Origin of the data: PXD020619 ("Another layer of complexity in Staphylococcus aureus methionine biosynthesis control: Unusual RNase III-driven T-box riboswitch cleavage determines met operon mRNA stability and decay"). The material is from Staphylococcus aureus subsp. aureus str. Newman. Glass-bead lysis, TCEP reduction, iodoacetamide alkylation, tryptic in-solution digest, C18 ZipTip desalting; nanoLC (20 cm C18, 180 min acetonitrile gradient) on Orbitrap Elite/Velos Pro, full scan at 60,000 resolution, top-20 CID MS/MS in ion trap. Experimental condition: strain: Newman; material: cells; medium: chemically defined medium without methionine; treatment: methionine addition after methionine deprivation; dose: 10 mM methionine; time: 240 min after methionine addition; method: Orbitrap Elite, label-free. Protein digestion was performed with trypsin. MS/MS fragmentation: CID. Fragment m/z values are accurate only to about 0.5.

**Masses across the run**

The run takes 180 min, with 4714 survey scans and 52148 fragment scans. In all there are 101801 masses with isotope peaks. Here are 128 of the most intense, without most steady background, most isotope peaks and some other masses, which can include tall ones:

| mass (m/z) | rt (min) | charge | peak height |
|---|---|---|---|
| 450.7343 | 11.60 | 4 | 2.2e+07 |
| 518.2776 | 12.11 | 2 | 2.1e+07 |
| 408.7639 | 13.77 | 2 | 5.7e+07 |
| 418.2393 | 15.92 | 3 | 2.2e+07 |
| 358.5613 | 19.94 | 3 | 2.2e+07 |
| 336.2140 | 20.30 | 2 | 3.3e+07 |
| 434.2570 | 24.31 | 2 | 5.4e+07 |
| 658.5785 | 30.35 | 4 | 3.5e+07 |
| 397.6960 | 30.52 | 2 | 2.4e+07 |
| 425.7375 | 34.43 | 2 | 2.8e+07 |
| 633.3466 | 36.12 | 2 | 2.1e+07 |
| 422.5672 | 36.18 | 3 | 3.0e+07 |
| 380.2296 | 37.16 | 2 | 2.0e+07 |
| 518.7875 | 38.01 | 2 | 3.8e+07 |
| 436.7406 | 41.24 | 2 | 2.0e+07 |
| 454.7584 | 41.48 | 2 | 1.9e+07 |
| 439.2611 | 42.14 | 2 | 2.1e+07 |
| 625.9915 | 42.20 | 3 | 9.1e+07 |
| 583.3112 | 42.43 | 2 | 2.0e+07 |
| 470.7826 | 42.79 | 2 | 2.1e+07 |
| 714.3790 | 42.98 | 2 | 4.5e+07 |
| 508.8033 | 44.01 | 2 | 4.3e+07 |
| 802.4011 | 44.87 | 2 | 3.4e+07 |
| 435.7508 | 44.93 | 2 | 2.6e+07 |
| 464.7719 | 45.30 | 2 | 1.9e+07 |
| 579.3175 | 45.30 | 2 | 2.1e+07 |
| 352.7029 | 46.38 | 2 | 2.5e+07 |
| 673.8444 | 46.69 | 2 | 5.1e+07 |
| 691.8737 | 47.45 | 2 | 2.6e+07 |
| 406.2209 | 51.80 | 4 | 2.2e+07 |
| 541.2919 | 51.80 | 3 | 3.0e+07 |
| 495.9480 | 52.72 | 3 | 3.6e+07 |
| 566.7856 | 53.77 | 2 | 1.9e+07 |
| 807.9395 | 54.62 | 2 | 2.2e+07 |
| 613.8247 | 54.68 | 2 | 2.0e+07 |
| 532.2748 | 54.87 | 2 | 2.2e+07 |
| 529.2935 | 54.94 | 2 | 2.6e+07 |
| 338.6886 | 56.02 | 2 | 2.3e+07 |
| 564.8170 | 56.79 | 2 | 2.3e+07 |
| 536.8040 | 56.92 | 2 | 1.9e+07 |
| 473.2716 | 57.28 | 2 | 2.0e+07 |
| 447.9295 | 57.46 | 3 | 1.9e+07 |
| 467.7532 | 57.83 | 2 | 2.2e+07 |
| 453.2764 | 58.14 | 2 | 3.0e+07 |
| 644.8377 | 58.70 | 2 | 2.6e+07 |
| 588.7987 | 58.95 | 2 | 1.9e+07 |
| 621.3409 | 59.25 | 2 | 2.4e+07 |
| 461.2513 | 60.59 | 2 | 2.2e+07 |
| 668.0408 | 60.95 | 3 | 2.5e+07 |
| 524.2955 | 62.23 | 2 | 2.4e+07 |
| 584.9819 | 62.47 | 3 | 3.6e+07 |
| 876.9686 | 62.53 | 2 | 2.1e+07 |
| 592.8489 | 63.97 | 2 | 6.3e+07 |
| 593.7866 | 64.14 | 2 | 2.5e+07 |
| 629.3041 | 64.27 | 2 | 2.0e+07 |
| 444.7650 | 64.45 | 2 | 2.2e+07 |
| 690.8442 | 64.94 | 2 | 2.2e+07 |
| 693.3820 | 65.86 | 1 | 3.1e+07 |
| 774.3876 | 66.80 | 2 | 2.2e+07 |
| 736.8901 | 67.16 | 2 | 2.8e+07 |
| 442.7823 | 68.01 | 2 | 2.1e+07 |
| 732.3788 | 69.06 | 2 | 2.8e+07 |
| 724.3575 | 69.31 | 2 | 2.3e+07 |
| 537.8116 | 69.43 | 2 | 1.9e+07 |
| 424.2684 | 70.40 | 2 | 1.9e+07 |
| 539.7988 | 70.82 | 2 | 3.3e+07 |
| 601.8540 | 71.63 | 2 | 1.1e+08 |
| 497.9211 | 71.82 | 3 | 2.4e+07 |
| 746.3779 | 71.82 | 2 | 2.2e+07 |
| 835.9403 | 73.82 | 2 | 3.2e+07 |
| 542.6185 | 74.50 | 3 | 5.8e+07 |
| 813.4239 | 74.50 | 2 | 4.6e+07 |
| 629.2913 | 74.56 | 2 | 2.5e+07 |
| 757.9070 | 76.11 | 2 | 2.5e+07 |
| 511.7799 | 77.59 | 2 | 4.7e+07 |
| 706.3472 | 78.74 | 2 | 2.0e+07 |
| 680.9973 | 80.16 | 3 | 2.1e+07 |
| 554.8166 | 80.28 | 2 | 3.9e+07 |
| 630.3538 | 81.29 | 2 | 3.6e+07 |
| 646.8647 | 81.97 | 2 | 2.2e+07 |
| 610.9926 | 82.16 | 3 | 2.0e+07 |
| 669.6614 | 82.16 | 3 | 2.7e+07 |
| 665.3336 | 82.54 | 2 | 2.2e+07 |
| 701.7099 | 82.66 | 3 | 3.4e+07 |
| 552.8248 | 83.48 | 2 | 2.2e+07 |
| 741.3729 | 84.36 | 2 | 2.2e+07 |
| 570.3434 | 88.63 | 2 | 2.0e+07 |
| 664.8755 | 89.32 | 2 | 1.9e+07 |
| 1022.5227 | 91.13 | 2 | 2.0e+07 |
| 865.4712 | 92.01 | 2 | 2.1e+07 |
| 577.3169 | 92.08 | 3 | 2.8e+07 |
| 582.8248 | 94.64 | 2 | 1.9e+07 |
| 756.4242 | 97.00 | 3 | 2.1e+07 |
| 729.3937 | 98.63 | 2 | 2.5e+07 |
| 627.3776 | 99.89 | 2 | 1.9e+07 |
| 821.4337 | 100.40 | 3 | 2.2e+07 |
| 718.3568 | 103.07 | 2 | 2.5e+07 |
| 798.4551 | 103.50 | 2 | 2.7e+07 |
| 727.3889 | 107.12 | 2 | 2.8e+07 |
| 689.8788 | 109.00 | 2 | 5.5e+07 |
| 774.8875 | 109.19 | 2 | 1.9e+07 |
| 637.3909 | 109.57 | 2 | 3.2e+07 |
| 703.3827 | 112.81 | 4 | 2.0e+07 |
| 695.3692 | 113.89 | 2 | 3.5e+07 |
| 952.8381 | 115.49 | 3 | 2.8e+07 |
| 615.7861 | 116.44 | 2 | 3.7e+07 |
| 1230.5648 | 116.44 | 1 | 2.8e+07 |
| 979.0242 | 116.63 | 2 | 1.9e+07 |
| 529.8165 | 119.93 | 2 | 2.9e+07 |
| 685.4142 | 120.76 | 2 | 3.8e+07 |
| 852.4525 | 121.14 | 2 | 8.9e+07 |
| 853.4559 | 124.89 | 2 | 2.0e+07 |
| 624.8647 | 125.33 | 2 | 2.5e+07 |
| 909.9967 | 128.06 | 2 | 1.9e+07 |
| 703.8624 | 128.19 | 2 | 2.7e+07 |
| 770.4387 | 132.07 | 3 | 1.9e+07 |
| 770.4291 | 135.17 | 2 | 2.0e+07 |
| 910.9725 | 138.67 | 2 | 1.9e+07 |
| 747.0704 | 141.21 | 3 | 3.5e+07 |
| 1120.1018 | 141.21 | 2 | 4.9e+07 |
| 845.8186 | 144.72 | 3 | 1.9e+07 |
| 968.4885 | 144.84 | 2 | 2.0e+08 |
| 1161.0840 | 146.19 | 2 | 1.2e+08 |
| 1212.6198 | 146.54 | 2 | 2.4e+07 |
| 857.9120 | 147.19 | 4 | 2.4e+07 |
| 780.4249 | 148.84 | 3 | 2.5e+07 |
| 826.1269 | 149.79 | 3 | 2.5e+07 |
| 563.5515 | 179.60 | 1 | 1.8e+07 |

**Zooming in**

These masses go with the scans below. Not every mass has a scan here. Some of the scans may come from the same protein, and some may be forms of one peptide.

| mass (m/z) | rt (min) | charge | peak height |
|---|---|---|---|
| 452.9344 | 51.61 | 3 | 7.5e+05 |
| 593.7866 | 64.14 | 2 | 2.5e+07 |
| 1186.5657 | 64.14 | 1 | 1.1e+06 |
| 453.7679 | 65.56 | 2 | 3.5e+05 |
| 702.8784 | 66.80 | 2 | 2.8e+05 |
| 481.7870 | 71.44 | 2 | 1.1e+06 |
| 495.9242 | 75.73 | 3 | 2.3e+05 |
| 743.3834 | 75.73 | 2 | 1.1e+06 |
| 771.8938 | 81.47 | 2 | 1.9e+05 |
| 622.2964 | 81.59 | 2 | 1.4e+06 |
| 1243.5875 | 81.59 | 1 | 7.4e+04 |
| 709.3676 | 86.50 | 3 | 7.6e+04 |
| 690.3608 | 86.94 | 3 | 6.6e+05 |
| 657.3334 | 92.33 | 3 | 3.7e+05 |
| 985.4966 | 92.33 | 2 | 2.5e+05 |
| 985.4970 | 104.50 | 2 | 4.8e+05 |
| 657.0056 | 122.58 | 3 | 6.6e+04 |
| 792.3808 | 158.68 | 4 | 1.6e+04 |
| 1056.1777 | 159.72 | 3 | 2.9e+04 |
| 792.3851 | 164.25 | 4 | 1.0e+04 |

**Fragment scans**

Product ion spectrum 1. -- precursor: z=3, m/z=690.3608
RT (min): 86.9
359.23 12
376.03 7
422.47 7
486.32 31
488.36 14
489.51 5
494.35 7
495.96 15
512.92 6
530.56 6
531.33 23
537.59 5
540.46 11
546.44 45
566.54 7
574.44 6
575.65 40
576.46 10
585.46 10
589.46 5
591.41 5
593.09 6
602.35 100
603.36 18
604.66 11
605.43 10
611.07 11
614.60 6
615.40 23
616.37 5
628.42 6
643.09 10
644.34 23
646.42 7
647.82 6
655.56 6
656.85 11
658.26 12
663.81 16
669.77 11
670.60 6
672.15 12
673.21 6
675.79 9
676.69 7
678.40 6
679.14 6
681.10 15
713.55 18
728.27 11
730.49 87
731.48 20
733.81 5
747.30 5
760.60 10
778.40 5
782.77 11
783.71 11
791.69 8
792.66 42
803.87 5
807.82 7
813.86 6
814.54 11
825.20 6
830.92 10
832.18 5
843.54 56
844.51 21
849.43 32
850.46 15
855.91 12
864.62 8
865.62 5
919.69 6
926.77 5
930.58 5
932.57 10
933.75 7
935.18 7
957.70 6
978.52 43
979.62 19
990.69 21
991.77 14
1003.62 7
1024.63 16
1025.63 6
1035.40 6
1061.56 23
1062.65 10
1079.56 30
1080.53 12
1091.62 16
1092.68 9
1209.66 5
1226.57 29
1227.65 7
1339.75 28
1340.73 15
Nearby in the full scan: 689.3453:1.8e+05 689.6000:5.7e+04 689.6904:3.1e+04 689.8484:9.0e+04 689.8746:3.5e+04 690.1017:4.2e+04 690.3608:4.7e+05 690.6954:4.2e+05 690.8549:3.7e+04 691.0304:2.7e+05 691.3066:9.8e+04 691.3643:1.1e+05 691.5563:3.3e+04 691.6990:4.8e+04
Interpretation: RITDEAYETFLKNEIAR [98%]
From: 5-methyltetrahydropteroyltriglutamate--homocysteine methyltransferase (metE, A6QE38)
Annotation: 359.23 is y3, 488.36 is y4, 602.35 is y5, 730.49 is y6, 843.54 is y7, 990.69 is y8, 495.96 is y8 2+, 1091.62 is y9, 546.44 is y9 2+, 611.07 is y10 2+, 728.27 is y12 2+, 792.66 is y13 2+, 486.32 is b4, 615.40 is b5, 849.43 is b7, 978.52 is b8, 1079.56 is b9, 540.46 is b9 2+, 1226.57 is b10, 1339.75 is b11, 791.69 is b13 2+, 855.91 is b14 2+, 1061.56 is b9-H2O, 531.33 is b9-H2O 2+, 489.51 is y4 M+1, 603.36 is y5 M+1, 616.37 is b5 M+1, 731.48 is y6 M+1, 844.51 is y7 M+1, 850.46 is b7 M+1, 979.62 is b8 M+1, 991.77 is y8 M+1, 1062.65 is b9-H2O M+1, 1080.53 is b9 M+1, 1092.68 is y9 M+1, 1227.65 is b10 M+1, 1340.73 is b11 M+1

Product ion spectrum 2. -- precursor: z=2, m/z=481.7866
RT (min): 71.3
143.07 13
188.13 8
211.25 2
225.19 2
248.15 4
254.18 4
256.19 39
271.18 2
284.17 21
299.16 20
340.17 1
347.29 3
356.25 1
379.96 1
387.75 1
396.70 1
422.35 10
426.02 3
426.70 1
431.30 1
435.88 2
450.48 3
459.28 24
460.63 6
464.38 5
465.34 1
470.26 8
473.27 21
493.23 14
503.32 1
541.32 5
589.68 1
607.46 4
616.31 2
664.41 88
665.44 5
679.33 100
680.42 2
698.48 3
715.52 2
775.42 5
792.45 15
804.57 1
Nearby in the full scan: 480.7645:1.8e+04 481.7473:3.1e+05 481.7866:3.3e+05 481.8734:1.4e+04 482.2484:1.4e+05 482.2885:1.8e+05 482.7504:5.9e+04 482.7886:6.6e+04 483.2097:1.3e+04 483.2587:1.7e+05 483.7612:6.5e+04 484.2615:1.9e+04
Interpretation: (cam)-LQGFLVTK [85%]; or something else [15%]
From: 5-methyltetrahydropteroyltriglutamate--homocysteine methyltransferase (metE, A6QE38)
Annotation: 248.15 is y2, 347.29 is y3, 607.46 is y5, 664.41 is y6, 792.45 is y7, 299.16 is b2, 356.25 is b3, 616.31 is b5, 715.52 is b6, 775.42 is y7-NH3, 698.48 is b6-NH3, 143.07 is a1, 271.18 is a2, 665.44 is y6 M+1

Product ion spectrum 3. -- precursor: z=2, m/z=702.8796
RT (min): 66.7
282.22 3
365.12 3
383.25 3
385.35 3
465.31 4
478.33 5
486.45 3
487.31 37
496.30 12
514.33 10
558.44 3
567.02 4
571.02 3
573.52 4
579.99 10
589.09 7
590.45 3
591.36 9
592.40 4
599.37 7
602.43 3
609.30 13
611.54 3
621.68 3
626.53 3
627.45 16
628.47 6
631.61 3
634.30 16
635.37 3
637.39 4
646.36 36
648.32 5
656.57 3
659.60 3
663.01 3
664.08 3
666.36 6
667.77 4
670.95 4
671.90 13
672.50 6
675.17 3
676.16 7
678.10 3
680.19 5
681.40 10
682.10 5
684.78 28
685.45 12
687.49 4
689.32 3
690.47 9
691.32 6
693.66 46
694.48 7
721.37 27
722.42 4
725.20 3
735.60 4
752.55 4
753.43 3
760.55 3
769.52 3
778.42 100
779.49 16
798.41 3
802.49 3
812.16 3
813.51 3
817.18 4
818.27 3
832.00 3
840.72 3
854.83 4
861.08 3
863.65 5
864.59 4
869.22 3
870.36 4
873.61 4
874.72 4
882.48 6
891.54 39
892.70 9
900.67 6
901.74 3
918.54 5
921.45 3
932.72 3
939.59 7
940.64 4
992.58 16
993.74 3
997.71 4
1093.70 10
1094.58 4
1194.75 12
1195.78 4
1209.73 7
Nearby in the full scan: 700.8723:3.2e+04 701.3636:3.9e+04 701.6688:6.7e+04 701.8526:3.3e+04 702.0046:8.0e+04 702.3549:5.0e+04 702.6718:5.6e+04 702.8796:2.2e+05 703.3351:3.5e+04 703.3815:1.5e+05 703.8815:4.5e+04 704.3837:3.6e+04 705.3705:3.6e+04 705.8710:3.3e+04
Interpretation: LPTTTIGSFPQSR [99%]
From: 5-methyltetrahydropteroyltriglutamate--homocysteine methyltransferase (metE, A6QE38)
Annotation: 487.31 is y4, 634.30 is y5, 721.37 is y6, 778.42 is y7, 891.54 is y8, 992.58 is y9, 1093.70 is y10, 1194.75 is y11, 646.36 is y12 2+, 514.33 is b5, 627.45 is b6, 918.54 is b9, 873.61 is y8-H2O, 496.30 is b5-H2O, 666.36 is b7-H2O, 385.35 is a4, 693.66 is p-H2O 2+, 628.47 is b6 M+1, 635.37 is y5 M+1, 722.42 is y6 M+1, 779.49 is y7 M+1, 892.70 is y8 M+1, 993.74 is y9 M+1, 1094.58 is y10 M+1, 1195.78 is y11 M+1

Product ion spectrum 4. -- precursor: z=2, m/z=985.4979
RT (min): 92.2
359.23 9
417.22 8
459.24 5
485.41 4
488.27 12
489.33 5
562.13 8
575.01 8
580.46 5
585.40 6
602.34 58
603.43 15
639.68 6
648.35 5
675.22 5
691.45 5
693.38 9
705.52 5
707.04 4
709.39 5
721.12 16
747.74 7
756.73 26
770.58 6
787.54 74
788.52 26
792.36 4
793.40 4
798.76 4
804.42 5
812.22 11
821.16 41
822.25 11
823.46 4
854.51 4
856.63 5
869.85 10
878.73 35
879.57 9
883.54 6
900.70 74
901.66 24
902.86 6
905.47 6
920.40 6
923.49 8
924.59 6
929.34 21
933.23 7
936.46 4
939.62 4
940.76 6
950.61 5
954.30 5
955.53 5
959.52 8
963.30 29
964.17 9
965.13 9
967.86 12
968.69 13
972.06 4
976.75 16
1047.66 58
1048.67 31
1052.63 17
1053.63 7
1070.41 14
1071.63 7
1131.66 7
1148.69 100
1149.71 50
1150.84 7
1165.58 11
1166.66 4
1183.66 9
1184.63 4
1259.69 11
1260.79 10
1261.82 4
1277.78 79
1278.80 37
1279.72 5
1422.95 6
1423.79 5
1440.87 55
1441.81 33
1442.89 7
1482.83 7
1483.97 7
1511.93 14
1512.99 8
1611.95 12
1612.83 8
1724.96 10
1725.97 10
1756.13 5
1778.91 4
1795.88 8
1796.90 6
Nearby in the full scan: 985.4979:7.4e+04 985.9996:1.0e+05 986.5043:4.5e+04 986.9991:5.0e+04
Against scan 1, this peptide measures about 99.08 Da lighter. Recurring here: scan 1's y3, y4 and y5.
Interpretation: ITDEAYETFLK(cam)NEIAR [90%]
From: 5-methyltetrahydropteroyltriglutamate--homocysteine methyltransferase (metE, A6QE38)
Annotation: 359.23 is y3, 488.27 is y4, 602.34 is y5, 787.54 is y6, 900.70 is y7, 1047.66 is y8, 1148.69 is y9, 575.01 is y9 2+, 1277.78 is y10, 1440.87 is y11, 721.12 is y11 2+, 1511.93 is y12, 756.73 is y12 2+, 821.16 is y13 2+, 878.73 is y14 2+, 929.34 is y15 2+, 459.24 is b4, 693.38 is b6, 923.49 is b8, 1070.41 is b9, 1183.66 is b10, 1482.83 is b12, 1611.95 is b13, 1724.96 is b14, 1795.88 is b15, 585.40 is y5-NH3, 770.58 is y6-NH3, 883.54 is y7-NH3, 1131.66 is y9-NH3, 1259.69 is y10-H2O, 1422.95 is y11-H2O, 812.22 is y13-H2O 2+, 804.42 is b7-H2O, 905.47 is b8-H2O, 1052.63 is b9-H2O, 1165.58 is b10-H2O, 1778.91 is b15-NH3, 976.75 is p-H2O 2+, 489.33 is y4 M+1, 603.43 is y5 M+1, 788.52 is y6 M+1, 901.66 is y7 M+1, 924.59 is b8 M+1, 1048.67 is y8 M+1, 1053.63 is b9-H2O M+1, 1149.71 is y9 M+1, 1166.66 is b10-H2O M+1, 1184.63 is b10 M+1, 1260.79 is y10-H2O M+1, 1278.80 is y10 M+1, 1441.81 is y11 M+1, 1483.97 is b12 M+1, 1512.99 is y12 M+1, 1612.83 is b13 M+1, 1725.97 is b14 M+1, 1796.90 is b15 M+1

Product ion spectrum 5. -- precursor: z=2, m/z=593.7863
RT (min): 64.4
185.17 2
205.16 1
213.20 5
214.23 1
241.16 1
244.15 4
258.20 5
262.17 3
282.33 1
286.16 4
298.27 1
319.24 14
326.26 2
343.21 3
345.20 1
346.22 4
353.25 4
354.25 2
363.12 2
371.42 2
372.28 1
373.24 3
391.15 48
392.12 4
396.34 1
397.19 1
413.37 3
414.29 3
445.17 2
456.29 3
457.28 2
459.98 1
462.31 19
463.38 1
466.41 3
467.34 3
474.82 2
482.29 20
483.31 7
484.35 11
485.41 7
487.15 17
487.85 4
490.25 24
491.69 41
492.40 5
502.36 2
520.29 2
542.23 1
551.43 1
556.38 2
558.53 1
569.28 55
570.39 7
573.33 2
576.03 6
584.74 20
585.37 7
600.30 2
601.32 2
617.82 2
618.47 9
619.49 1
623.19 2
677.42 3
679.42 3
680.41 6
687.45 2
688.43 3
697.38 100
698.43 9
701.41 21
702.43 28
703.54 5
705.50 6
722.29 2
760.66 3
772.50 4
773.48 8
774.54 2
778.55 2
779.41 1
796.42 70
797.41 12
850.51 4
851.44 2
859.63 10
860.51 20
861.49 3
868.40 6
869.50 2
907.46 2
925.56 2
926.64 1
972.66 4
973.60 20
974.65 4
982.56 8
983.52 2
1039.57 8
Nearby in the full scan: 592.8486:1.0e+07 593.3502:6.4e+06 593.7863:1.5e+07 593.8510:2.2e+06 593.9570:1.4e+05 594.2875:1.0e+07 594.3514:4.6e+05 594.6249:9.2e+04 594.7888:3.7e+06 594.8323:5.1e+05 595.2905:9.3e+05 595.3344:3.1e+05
Interpretation: FGWVQSYGSR [99%]
From: 5-methyltetrahydropteroyltriglutamate--homocysteine methyltransferase (metE, A6QE38)
Annotation: 262.17 is y2, 319.24 is y3, 482.29 is y4, 569.28 is y5, 697.38 is y6, 796.42 is y7, 982.56 is y8, 491.69 is y8 2+, 1039.57 is y9, 391.15 is b3, 490.25 is b4, 618.47 is b5, 705.50 is b6, 868.40 is b7, 244.15 is y2-H2O, 679.42 is y6-H2O, 680.41 is y6-NH3, 373.24 is b3-H2O, 688.43 is b6-NH3, 850.51 is b7-H2O, 462.31 is a4, 677.42 is a6, 584.74 is p-H2O 2+, 392.12 is b3 M+1, 483.31 is y4 M+1, 570.39 is y5 M+1, 619.49 is b5 M+1, 698.43 is y6 M+1, 797.41 is y7 M+1, 869.50 is b7 M+1, 983.52 is y8 M+1

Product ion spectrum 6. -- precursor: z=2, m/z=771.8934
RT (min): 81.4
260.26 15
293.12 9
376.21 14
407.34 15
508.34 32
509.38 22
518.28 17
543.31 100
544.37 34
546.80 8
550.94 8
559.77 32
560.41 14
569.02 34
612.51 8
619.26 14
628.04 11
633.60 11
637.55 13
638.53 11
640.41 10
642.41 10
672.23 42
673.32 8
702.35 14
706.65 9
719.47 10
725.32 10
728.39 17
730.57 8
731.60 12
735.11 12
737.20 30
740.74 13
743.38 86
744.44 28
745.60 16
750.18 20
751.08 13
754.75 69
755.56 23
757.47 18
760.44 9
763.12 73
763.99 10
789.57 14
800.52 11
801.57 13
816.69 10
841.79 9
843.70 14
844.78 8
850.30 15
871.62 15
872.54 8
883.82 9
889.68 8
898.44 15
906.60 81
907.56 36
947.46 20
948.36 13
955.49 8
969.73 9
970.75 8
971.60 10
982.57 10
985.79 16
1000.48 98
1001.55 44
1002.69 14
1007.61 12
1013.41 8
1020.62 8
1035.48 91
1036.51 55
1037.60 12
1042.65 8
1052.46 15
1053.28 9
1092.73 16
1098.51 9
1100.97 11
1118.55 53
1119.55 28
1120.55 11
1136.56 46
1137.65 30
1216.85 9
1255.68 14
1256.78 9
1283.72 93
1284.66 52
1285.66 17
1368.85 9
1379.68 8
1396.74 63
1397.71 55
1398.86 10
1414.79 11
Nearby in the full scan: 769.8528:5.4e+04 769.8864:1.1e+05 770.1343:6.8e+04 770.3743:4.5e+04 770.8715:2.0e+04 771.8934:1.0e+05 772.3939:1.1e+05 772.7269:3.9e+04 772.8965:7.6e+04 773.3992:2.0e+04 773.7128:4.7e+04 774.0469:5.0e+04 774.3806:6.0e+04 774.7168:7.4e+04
Interpretation: (cam)-RITDEAYETFLK [40%]; or RITD(cam)EAYETFLK [15%]; or something else [45%]
From: 5-methyltetrahydropteroyltriglutamate--homocysteine methyltransferase (metE, A6QE38), if the peptide is right
Annotation (first sequence): 260.26 is y2, 407.34 is y3, 508.34 is y4, 800.52 is y6, 871.62 is y7, 1000.48 is y8, 543.31 is b4, 672.23 is b5, 743.38 is b6, 1035.48 is b8, 1136.56 is b9, 569.02 is b9 2+, 1283.72 is b10, 1396.74 is b11, 1098.51 is y9-NH3, 725.32 is b6-H2O, 1118.55 is b9-H2O, 1379.68 is b11-NH3, 763.12 is p-H2O 2+, 544.37 is b4 M+1, 673.32 is b5 M+1, 744.44 is b6 M+1, 872.54 is y7 M+1, 1001.55 is y8 M+1, 1036.51 is b8 M+1, 1137.65 is b9 M+1, 1284.66 is b10 M+1, 1397.71 is b11 M+1

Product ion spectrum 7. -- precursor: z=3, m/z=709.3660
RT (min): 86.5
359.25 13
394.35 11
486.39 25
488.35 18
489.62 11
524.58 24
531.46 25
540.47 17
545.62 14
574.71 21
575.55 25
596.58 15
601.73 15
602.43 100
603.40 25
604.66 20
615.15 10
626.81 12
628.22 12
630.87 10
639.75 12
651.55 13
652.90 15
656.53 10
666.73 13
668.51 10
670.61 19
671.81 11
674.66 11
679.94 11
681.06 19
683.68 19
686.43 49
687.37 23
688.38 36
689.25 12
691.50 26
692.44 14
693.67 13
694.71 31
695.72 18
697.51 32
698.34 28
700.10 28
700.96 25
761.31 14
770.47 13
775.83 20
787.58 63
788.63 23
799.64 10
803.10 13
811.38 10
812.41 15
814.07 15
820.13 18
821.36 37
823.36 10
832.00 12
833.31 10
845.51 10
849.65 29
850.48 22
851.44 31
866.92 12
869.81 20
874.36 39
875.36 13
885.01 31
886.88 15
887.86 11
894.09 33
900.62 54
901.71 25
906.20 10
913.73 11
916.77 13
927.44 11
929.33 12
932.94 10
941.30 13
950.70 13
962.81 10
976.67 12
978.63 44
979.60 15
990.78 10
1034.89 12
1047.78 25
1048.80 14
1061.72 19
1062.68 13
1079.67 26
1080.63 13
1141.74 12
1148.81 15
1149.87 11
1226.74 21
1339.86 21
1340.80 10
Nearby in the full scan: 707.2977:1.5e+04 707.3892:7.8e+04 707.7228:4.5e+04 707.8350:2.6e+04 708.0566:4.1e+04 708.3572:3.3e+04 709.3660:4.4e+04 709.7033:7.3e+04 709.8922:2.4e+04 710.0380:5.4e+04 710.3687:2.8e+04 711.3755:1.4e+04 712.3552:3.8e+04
Relative to scan 1, this peptide measures about 57.02 Da heavier. Shared peaks include scan 1's b4, b8, b9, b9 2+, b10, b11, y4 and y5. Shifted by that mass, divided by the ion's charge: scan 1's b13 2+ to 820.13, y6 to 787.58, y7 to 900.62, y8 to 1047.78, y8 2+ to 524.58.
Interpretation: RITDEAYETFLK(cam)NEIAR [90%]
From: 5-methyltetrahydropteroyltriglutamate--homocysteine methyltransferase (metE, A6QE38)
Annotation: 488.35 is y4, 602.43 is y5, 787.58 is y6, 900.62 is y7, 1047.78 is y8, 524.58 is y8 2+, 1148.81 is y9, 639.75 is y10 2+, 821.36 is y13 2+, 929.33 is y15 2+, 486.39 is b4, 686.43 is b6, 978.63 is b8, 1079.67 is b9, 540.47 is b9 2+, 1226.74 is b10, 1339.86 is b11, 670.61 is b11 2+, 820.13 is b13 2+, 941.30 is b15 2+, 976.67 is b16 2+ or y16-H2O 2+, 603.40 is y5 M+1, 687.37 is b6 M+1, 788.63 is y6 M+1, 901.71 is y7 M+1, 979.60 is b8 M+1, 1048.80 is y8 M+1, 1080.63 is b9 M+1, 1149.87 is y9 M+1, 1340.80 is b11 M+1

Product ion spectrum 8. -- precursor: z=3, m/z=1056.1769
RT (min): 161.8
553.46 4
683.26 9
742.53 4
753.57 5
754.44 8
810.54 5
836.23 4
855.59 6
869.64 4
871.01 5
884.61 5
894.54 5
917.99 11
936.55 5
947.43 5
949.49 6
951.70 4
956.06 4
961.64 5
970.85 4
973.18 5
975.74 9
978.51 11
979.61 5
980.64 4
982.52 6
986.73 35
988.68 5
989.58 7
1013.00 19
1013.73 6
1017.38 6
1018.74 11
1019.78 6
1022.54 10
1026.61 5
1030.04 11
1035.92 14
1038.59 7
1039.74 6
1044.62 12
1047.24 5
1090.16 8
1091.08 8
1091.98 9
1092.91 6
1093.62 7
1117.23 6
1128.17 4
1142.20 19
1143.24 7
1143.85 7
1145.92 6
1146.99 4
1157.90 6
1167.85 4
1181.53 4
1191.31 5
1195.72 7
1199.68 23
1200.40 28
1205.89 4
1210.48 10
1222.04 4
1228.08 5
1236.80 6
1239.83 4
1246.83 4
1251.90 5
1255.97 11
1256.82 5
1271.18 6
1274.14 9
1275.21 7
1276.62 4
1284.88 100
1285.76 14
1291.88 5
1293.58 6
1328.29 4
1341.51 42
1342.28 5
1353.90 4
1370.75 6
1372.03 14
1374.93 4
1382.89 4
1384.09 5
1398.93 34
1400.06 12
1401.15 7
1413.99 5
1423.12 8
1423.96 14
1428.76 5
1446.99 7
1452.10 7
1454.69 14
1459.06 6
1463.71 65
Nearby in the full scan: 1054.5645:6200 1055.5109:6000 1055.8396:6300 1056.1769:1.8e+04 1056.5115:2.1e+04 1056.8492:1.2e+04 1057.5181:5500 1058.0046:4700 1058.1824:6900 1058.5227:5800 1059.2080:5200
Interpretation: IQEDIGLDVLVHGEFERN(deam)DMVEFFGEK [80%]; or something else [20%]
From: 5-methyltetrahydropteroyltriglutamate--homocysteine methyltransferase (metE, A6QE38), if the peptide is right
Annotation: 917.99 is y15 2+, 986.73 is y16 2+, 1035.92 is y17 2+, 1142.20 is y19 2+, 1199.68 is y20 2+, 1255.97 is y21 2+, 1284.88 is y22 2+, 1341.51 is y23 2+, 1398.93 is y24 2+, 1018.74 is y26 3+, 1195.72 is b11, 1091.08 is b19 2+

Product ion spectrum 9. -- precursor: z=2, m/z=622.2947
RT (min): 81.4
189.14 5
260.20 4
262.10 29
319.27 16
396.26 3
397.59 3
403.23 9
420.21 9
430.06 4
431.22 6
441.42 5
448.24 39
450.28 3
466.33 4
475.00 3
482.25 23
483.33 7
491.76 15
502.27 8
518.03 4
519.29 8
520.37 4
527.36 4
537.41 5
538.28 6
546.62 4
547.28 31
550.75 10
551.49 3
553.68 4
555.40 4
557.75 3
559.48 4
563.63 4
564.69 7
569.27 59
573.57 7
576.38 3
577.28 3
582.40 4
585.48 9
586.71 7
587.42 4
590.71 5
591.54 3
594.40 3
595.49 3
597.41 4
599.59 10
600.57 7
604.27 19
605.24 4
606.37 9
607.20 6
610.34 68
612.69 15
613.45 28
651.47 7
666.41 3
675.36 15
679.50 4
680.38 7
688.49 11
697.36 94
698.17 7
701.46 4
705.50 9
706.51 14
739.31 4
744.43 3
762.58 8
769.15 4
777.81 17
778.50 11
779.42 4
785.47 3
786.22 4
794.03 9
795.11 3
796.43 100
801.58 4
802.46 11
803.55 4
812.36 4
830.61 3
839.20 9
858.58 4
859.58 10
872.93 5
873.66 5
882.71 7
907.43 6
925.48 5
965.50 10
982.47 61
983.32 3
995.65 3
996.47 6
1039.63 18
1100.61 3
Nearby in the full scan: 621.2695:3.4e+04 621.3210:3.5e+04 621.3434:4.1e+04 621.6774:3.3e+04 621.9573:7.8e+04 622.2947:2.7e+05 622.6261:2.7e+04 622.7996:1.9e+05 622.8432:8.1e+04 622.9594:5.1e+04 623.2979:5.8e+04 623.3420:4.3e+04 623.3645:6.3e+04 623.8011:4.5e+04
Relative to scan 5, this peptide measures about 57.02 Da heavier. Recurring here: that scan's y3, y4, y5, y6, y7, y8, y8 2+ and y9. Shifted by that mass: that scan's b3 to 448.24, b4 to 547.28, b5 to 675.36, b7 to 925.48.
Interpretation: (cam)-FGWVQSYGSR [90%]
From: 5-methyltetrahydropteroyltriglutamate--homocysteine methyltransferase (metE, A6QE38)
Annotation: 319.27 is y3, 482.25 is y4, 569.27 is y5, 697.36 is y6, 796.43 is y7, 982.47 is y8, 491.76 is y8 2+, 1039.63 is y9, 448.24 is b3, 547.28 is b4, 675.36 is b5, 925.48 is b7, 778.50 is y7-H2O, 744.43 is b6-H2O, 907.43 is b7-H2O, 420.21 is a3, 519.29 is a4, 262.10 is b2 or y2, 965.50 is y8-NH3 or b8-NH3, 613.45 is p-H2O 2+, 483.33 is y4 M+1, 698.17 is y6 M+1, 983.32 is y8 M+1

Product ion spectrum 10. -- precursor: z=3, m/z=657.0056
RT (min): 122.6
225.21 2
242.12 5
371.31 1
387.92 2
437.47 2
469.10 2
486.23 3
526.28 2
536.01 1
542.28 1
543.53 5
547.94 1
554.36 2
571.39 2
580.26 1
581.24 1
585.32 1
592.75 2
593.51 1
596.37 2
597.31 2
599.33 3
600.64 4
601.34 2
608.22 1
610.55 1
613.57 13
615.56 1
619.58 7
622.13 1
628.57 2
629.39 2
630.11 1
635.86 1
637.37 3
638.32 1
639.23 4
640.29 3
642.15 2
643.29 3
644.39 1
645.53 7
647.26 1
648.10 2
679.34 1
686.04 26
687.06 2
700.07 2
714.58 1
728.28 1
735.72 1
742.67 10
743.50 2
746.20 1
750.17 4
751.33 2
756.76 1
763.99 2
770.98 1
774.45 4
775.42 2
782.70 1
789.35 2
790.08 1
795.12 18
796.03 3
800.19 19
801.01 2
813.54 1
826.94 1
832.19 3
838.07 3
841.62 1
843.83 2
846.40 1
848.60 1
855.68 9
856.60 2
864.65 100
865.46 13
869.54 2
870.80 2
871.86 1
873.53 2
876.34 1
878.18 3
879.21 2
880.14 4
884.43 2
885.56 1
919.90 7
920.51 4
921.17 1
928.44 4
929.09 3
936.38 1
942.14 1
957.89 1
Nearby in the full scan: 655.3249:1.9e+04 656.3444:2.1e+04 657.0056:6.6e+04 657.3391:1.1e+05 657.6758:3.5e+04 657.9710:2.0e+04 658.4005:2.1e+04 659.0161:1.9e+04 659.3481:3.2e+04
Interpretation: IQEDIGLDVLVHGEFER [99%]
From: 5-methyltetrahydropteroyltriglutamate--homocysteine methyltransferase (metE, A6QE38)
Annotation: 637.37 is y5, 774.45 is y6, 543.53 is y9 2+, 686.04 is y12 2+, 742.67 is y13 2+, 800.19 is y14 2+, 864.65 is y15 2+, 928.44 is y16 2+, 242.12 is b2, 486.23 is b4, 599.33 is b5, 855.68 is y15-H2O 2+, 613.57 is y16-H2O 3+, 639.23 is b6-NH3, 638.32 is y5 M+1, 775.42 is y6 M+1

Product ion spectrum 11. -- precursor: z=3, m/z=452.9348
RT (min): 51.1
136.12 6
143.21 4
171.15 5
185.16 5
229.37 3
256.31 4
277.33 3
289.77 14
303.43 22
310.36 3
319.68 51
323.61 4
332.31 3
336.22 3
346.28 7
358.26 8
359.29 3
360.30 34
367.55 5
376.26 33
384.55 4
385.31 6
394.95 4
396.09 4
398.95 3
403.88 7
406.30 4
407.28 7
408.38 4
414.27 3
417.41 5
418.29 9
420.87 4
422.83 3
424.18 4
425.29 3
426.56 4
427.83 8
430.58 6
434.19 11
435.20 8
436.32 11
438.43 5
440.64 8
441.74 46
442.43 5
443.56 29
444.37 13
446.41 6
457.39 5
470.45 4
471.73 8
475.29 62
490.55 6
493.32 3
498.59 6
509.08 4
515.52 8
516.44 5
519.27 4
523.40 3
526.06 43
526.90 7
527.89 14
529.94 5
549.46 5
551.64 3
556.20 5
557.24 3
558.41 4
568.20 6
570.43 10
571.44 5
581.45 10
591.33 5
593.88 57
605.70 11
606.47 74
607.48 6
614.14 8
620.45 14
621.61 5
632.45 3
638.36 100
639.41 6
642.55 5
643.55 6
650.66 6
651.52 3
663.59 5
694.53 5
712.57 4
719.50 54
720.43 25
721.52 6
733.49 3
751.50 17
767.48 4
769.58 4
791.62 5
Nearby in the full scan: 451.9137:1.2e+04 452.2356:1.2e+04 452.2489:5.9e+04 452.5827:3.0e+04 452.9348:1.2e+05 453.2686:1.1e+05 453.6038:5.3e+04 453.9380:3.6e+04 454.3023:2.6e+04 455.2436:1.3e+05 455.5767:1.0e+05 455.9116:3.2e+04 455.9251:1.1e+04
Interpretation: AVKPPIIYGD(cam)VK [50%]; or AVKPPIIYGDVK(cam) [20%]; or something else [30%]
From: 5-methyltetrahydropteroyltriglutamate--homocysteine methyltransferase (metE, A6QE38), if the peptide is right
Annotation (first sequence): 418.29 is y3, 475.29 is y4, 638.36 is y5, 319.68 is y5 2+, 751.50 is y6, 376.26 is y6 2+, 593.88 is y10 2+, 171.15 is b2, 493.32 is b5, 606.47 is b6, 719.50 is b7, 360.30 is b7 2+, 441.74 is b8 2+, 605.70 is b11 2+, 620.45 is y5-H2O, 143.21 is a2, 136.12 is Y immonium, 607.48 is b6 M+1, 621.61 is y5-H2O M+1, 639.41 is y5 M+1, 720.43 is b7 M+1

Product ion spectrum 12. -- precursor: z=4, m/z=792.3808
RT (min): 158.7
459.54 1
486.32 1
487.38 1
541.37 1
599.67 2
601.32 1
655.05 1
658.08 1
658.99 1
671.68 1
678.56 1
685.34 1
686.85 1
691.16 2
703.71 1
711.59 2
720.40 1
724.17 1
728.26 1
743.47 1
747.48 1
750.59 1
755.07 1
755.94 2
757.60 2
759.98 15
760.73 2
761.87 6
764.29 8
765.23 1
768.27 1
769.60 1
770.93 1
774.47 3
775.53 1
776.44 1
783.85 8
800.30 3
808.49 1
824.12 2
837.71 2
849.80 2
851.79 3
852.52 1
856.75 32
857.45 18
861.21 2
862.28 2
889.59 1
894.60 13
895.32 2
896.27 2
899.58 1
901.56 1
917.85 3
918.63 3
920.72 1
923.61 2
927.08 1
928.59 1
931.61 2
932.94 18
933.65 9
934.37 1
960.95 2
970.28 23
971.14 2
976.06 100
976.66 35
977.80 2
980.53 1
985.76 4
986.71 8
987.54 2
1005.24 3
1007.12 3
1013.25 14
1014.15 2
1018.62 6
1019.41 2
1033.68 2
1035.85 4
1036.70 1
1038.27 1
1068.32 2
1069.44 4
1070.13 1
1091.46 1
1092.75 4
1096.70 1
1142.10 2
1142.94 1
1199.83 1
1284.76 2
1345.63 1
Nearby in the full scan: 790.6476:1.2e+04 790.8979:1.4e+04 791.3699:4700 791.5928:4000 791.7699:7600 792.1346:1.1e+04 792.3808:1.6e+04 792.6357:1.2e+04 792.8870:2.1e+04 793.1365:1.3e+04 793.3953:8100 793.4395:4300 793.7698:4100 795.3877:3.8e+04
Interpretation: IQEDIGLDVLVHGEFERN(deam)DMVEFFGEK [50%]; or something else [50%]
From: 5-methyltetrahydropteroyltriglutamate--homocysteine methyltransferase (metE, A6QE38), if the peptide is right
Annotation: 917.85 is y15 2+, 1035.85 is y17 2+, 691.16 is y17 3+, 1092.75 is y18 2+, 761.87 is y19 3+, 800.30 is y20 3+, 856.75 is y22 3+, 894.60 is y23 3+, 932.94 is y24 3+, 1018.62 is y26 3+, 759.98 is b14 2+, 970.28 is y25-NH3 3+ or y25-H2O 3+, 976.06 is b17 2+ or y25 3+, 986.71 is y16 2+ or y8

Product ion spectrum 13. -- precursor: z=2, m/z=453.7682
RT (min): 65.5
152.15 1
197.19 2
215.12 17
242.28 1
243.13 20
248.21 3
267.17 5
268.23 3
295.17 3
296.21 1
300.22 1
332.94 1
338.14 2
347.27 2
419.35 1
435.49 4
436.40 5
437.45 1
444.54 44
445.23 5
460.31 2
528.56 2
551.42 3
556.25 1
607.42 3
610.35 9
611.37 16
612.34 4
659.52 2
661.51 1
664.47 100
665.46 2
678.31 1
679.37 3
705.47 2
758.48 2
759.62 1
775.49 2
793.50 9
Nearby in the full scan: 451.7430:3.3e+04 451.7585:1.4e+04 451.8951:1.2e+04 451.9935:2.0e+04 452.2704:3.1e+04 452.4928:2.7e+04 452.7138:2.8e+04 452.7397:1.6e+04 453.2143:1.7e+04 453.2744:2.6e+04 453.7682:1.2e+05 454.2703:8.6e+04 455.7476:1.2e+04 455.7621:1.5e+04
Against scan 2, this peptide measures about 56.04 Da lighter. Shared peaks include that scan's y2, y3, y5 and y6. Moved by the same mass: that scan's b2 to 243.13.
Interpretation: LQ(deam)GFLVTK [99%]
From: 5-methyltetrahydropteroyltriglutamate--homocysteine methyltransferase (metE, A6QE38)
Annotation: 248.21 is y2, 347.27 is y3, 460.31 is y4, 607.42 is y5, 664.47 is y6, 793.50 is y7, 243.13 is b2, 215.12 is a2, 444.54 is p-H2O 2+, 665.46 is y6 M+1

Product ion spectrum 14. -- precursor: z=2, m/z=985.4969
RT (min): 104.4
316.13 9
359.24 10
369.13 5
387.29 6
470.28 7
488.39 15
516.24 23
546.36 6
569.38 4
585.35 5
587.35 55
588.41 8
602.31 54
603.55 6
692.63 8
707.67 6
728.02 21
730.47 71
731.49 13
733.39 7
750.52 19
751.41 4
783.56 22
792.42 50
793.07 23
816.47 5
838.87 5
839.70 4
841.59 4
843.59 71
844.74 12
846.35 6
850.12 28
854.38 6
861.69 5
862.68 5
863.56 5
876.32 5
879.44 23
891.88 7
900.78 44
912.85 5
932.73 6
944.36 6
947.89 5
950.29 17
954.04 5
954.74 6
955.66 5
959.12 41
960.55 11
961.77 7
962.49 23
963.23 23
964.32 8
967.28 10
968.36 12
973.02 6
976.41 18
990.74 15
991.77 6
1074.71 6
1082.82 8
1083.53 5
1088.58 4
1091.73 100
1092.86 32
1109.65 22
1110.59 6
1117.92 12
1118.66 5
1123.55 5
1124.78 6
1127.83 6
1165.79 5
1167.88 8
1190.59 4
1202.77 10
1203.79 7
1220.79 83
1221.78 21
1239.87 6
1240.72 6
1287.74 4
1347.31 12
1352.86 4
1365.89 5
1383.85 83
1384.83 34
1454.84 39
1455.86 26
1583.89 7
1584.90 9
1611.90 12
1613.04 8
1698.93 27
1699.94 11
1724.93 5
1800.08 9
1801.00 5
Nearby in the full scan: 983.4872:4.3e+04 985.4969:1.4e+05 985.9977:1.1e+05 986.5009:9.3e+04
The same precursor as scan 4, but 12 min later. A modification may sit on another residue here, which would move the fragments between the two sites. Recurring here: that scan's b13, b14, y4 and y5.
Interpretation: (cam)-ITDEAYETFLKNEIAR [85%]; or something else [15%]
From: 5-methyltetrahydropteroyltriglutamate--homocysteine methyltransferase (metE, A6QE38)
Annotation: 488.39 is y4, 602.31 is y5, 730.47 is y6, 843.59 is y7, 990.74 is y8, 1091.73 is y9, 546.36 is y9 2+, 1220.79 is y10, 1383.85 is y11, 692.63 is y11 2+, 1454.84 is y12, 728.02 is y12 2+, 1583.89 is y13, 792.42 is y13 2+, 1698.93 is y14, 850.12 is y14 2+, 1800.08 is y15, 900.78 is y15 2+, 387.29 is b3, 516.24 is b4, 587.35 is b5, 750.52 is b6, 879.44 is b7, 1240.72 is b10, 1611.90 is b13, 1724.93 is b14, 470.28 is y4-H2O, 585.35 is y5-NH3, 1074.71 is y9-NH3, 1202.77 is y10-H2O, 1365.89 is y11-H2O, 783.56 is y13-H2O 2+, 569.38 is b5-H2O, 962.49 is b8-H2O, 1109.65 is b9-H2O, 359.24 is a3 or y3, 976.41 is p-H2O 2+, 588.41 is b5 M+1, 731.49 is y6 M+1, 751.41 is b6 M+1, 844.74 is y7 M+1, 991.77 is y8 M+1, 1092.86 is y9 M+1, 1221.78 is y10 M+1, 1384.83 is y11 M+1, 1455.86 is y12 M+1, 1584.90 is y13 M+1, 1613.04 is b13 M+1, 1699.94 is y14 M+1, 1801.00 is y15 M+1

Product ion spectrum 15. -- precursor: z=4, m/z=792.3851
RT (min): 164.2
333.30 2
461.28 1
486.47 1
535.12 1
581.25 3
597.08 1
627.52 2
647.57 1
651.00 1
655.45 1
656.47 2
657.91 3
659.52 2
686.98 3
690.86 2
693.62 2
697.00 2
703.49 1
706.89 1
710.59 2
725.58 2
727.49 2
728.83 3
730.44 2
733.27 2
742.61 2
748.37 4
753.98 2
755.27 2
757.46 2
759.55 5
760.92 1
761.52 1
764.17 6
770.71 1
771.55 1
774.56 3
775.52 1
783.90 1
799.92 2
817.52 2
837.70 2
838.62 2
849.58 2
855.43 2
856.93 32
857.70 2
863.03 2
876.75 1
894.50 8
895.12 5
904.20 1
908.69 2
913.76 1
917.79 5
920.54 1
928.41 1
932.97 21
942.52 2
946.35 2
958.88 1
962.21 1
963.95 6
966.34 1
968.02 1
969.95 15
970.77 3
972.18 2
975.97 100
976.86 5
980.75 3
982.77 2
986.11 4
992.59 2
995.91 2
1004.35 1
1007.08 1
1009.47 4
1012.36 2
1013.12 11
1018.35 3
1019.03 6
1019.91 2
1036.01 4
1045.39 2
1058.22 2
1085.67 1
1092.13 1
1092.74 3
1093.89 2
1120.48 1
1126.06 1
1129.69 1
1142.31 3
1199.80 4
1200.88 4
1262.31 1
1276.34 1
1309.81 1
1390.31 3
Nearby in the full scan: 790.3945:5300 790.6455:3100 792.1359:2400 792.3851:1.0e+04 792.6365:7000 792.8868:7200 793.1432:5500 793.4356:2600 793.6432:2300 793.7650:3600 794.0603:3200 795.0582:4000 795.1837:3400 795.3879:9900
Interpretation: IQEDIGLDVLVHGEFERN(deam)DMVEFFGEK [75%]; or IQEDIGLDVLVHGEFERNDMVEFFGEK via the M+1 peak [5%]; or something else [20%]
From: 5-methyltetrahydropteroyltriglutamate--homocysteine methyltransferase (metE, A6QE38), if the peptide is right
Annotation (first sequence): 855.43 is y7, 1036.01 is y17 2+, 1092.74 is y18 2+, 1142.31 is y19 2+, 1199.80 is y20 2+, 856.93 is y22 3+, 932.97 is y24 3+, 969.95 is y25-H2O 3+, 581.25 is b5-H2O, 975.97 is b17 2+ or y25 3+

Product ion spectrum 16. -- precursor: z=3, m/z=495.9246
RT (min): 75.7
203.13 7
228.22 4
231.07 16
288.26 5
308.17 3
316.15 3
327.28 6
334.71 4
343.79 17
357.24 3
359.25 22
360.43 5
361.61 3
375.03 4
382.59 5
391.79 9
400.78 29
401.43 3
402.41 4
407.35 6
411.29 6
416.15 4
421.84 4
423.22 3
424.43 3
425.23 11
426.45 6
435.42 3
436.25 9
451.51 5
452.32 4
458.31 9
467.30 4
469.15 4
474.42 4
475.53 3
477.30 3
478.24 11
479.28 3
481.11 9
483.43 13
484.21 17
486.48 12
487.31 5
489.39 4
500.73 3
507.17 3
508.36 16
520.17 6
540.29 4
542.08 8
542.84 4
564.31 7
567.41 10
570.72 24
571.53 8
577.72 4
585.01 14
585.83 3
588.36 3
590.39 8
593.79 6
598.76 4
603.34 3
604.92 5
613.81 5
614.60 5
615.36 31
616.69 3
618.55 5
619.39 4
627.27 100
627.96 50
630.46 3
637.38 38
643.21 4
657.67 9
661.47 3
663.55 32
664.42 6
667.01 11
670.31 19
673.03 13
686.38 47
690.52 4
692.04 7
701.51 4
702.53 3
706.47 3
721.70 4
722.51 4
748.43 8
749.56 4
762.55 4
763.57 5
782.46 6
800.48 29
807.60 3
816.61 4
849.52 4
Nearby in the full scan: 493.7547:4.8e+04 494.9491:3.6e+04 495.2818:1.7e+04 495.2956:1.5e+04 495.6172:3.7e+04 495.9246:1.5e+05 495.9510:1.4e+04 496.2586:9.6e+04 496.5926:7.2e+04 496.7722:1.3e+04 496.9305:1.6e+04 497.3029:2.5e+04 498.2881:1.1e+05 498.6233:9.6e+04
Relative to scan 1, this peptide measures about 583.31 Da lighter. The peaks in common include scan 1's b5 and b7. Shifted by that mass, divided by the ion's charge: scan 1's y8 to 407.35 (y3 here), y9 to 508.36 (y4 here), y12 2+ to 436.25 (y7 2+ here).
Interpretation: RITDEAYETFLK [99%]
From: 5-methyltetrahydropteroyltriglutamate--homocysteine methyltransferase (metE, A6QE38)
Annotation: 407.35 is y3, 508.36 is y4, 637.38 is y5, 800.48 is y6, 400.78 is y6 2+, 436.25 is y7 2+, 615.36 is b5, 686.38 is b6, 343.79 is b6 2+, 849.52 is b7, 425.23 is b7 2+, 670.31 is b11 2+, 391.79 is y6-H2O 2+, 458.31 is a4

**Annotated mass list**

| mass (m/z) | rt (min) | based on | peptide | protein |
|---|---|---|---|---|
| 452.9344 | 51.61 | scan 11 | AVKPPIIYGD(cam)VK (uncertain) | metE, if the peptide is right |
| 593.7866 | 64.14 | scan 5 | FGWVQSYGSR | metE |
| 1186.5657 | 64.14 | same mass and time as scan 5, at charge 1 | FGWVQSYGSR | metE |
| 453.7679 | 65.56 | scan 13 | LQ(deam)GFLVTK | metE |
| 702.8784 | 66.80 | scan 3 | LPTTTIGSFPQSR | metE |
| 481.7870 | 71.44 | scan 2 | (cam)-LQGFLVTK | metE |
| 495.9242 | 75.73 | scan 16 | RITDEAYETFLK | metE |
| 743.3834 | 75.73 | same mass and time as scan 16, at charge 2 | RITDEAYETFLK | metE |
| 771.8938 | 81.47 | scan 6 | (cam)-RITDEAYETFLK (only a guess) | metE, if the peptide is right |
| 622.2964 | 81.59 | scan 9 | (cam)-FGWVQSYGSR | metE |
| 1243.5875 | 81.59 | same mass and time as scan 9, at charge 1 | (cam)-FGWVQSYGSR | metE |
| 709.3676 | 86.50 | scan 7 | RITDEAYETFLK(cam)NEIAR | metE |
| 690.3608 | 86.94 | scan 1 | RITDEAYETFLKNEIAR | metE |
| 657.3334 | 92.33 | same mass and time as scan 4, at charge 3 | ITDEAYETFLK(cam)NEIAR | metE |
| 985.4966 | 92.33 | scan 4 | ITDEAYETFLK(cam)NEIAR | metE |
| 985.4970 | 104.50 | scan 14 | (cam)-ITDEAYETFLKNEIAR | metE |
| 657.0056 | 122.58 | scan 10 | IQEDIGLDVLVHGEFER | metE |
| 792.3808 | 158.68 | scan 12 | IQEDIGLDVLVHGEFERN(deam)DMVEFFGEK (only a guess) | metE, if the peptide is right |
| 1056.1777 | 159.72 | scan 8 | IQEDIGLDVLVHGEFERN(deam)DMVEFFGEK (uncertain) | metE, if the peptide is right |
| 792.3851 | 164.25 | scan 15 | IQEDIGLDVLVHGEFERN(deam)DMVEFFGEK (uncertain) | metE, if the peptide is right |

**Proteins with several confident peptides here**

- Scans 1, 2, 3, 4, 5, 7, 9, 10, 13, 14 and 16: 7 peptides of 5-methyltetrahydropteroyltriglutamate--homocysteine methyltransferase (metE, A6QE38). These scans cover residues 415-427, 440-456, 460-476 and 487-504 of its 742 residues. Scans 6, 8, 11, 12 and 15 may belong here too.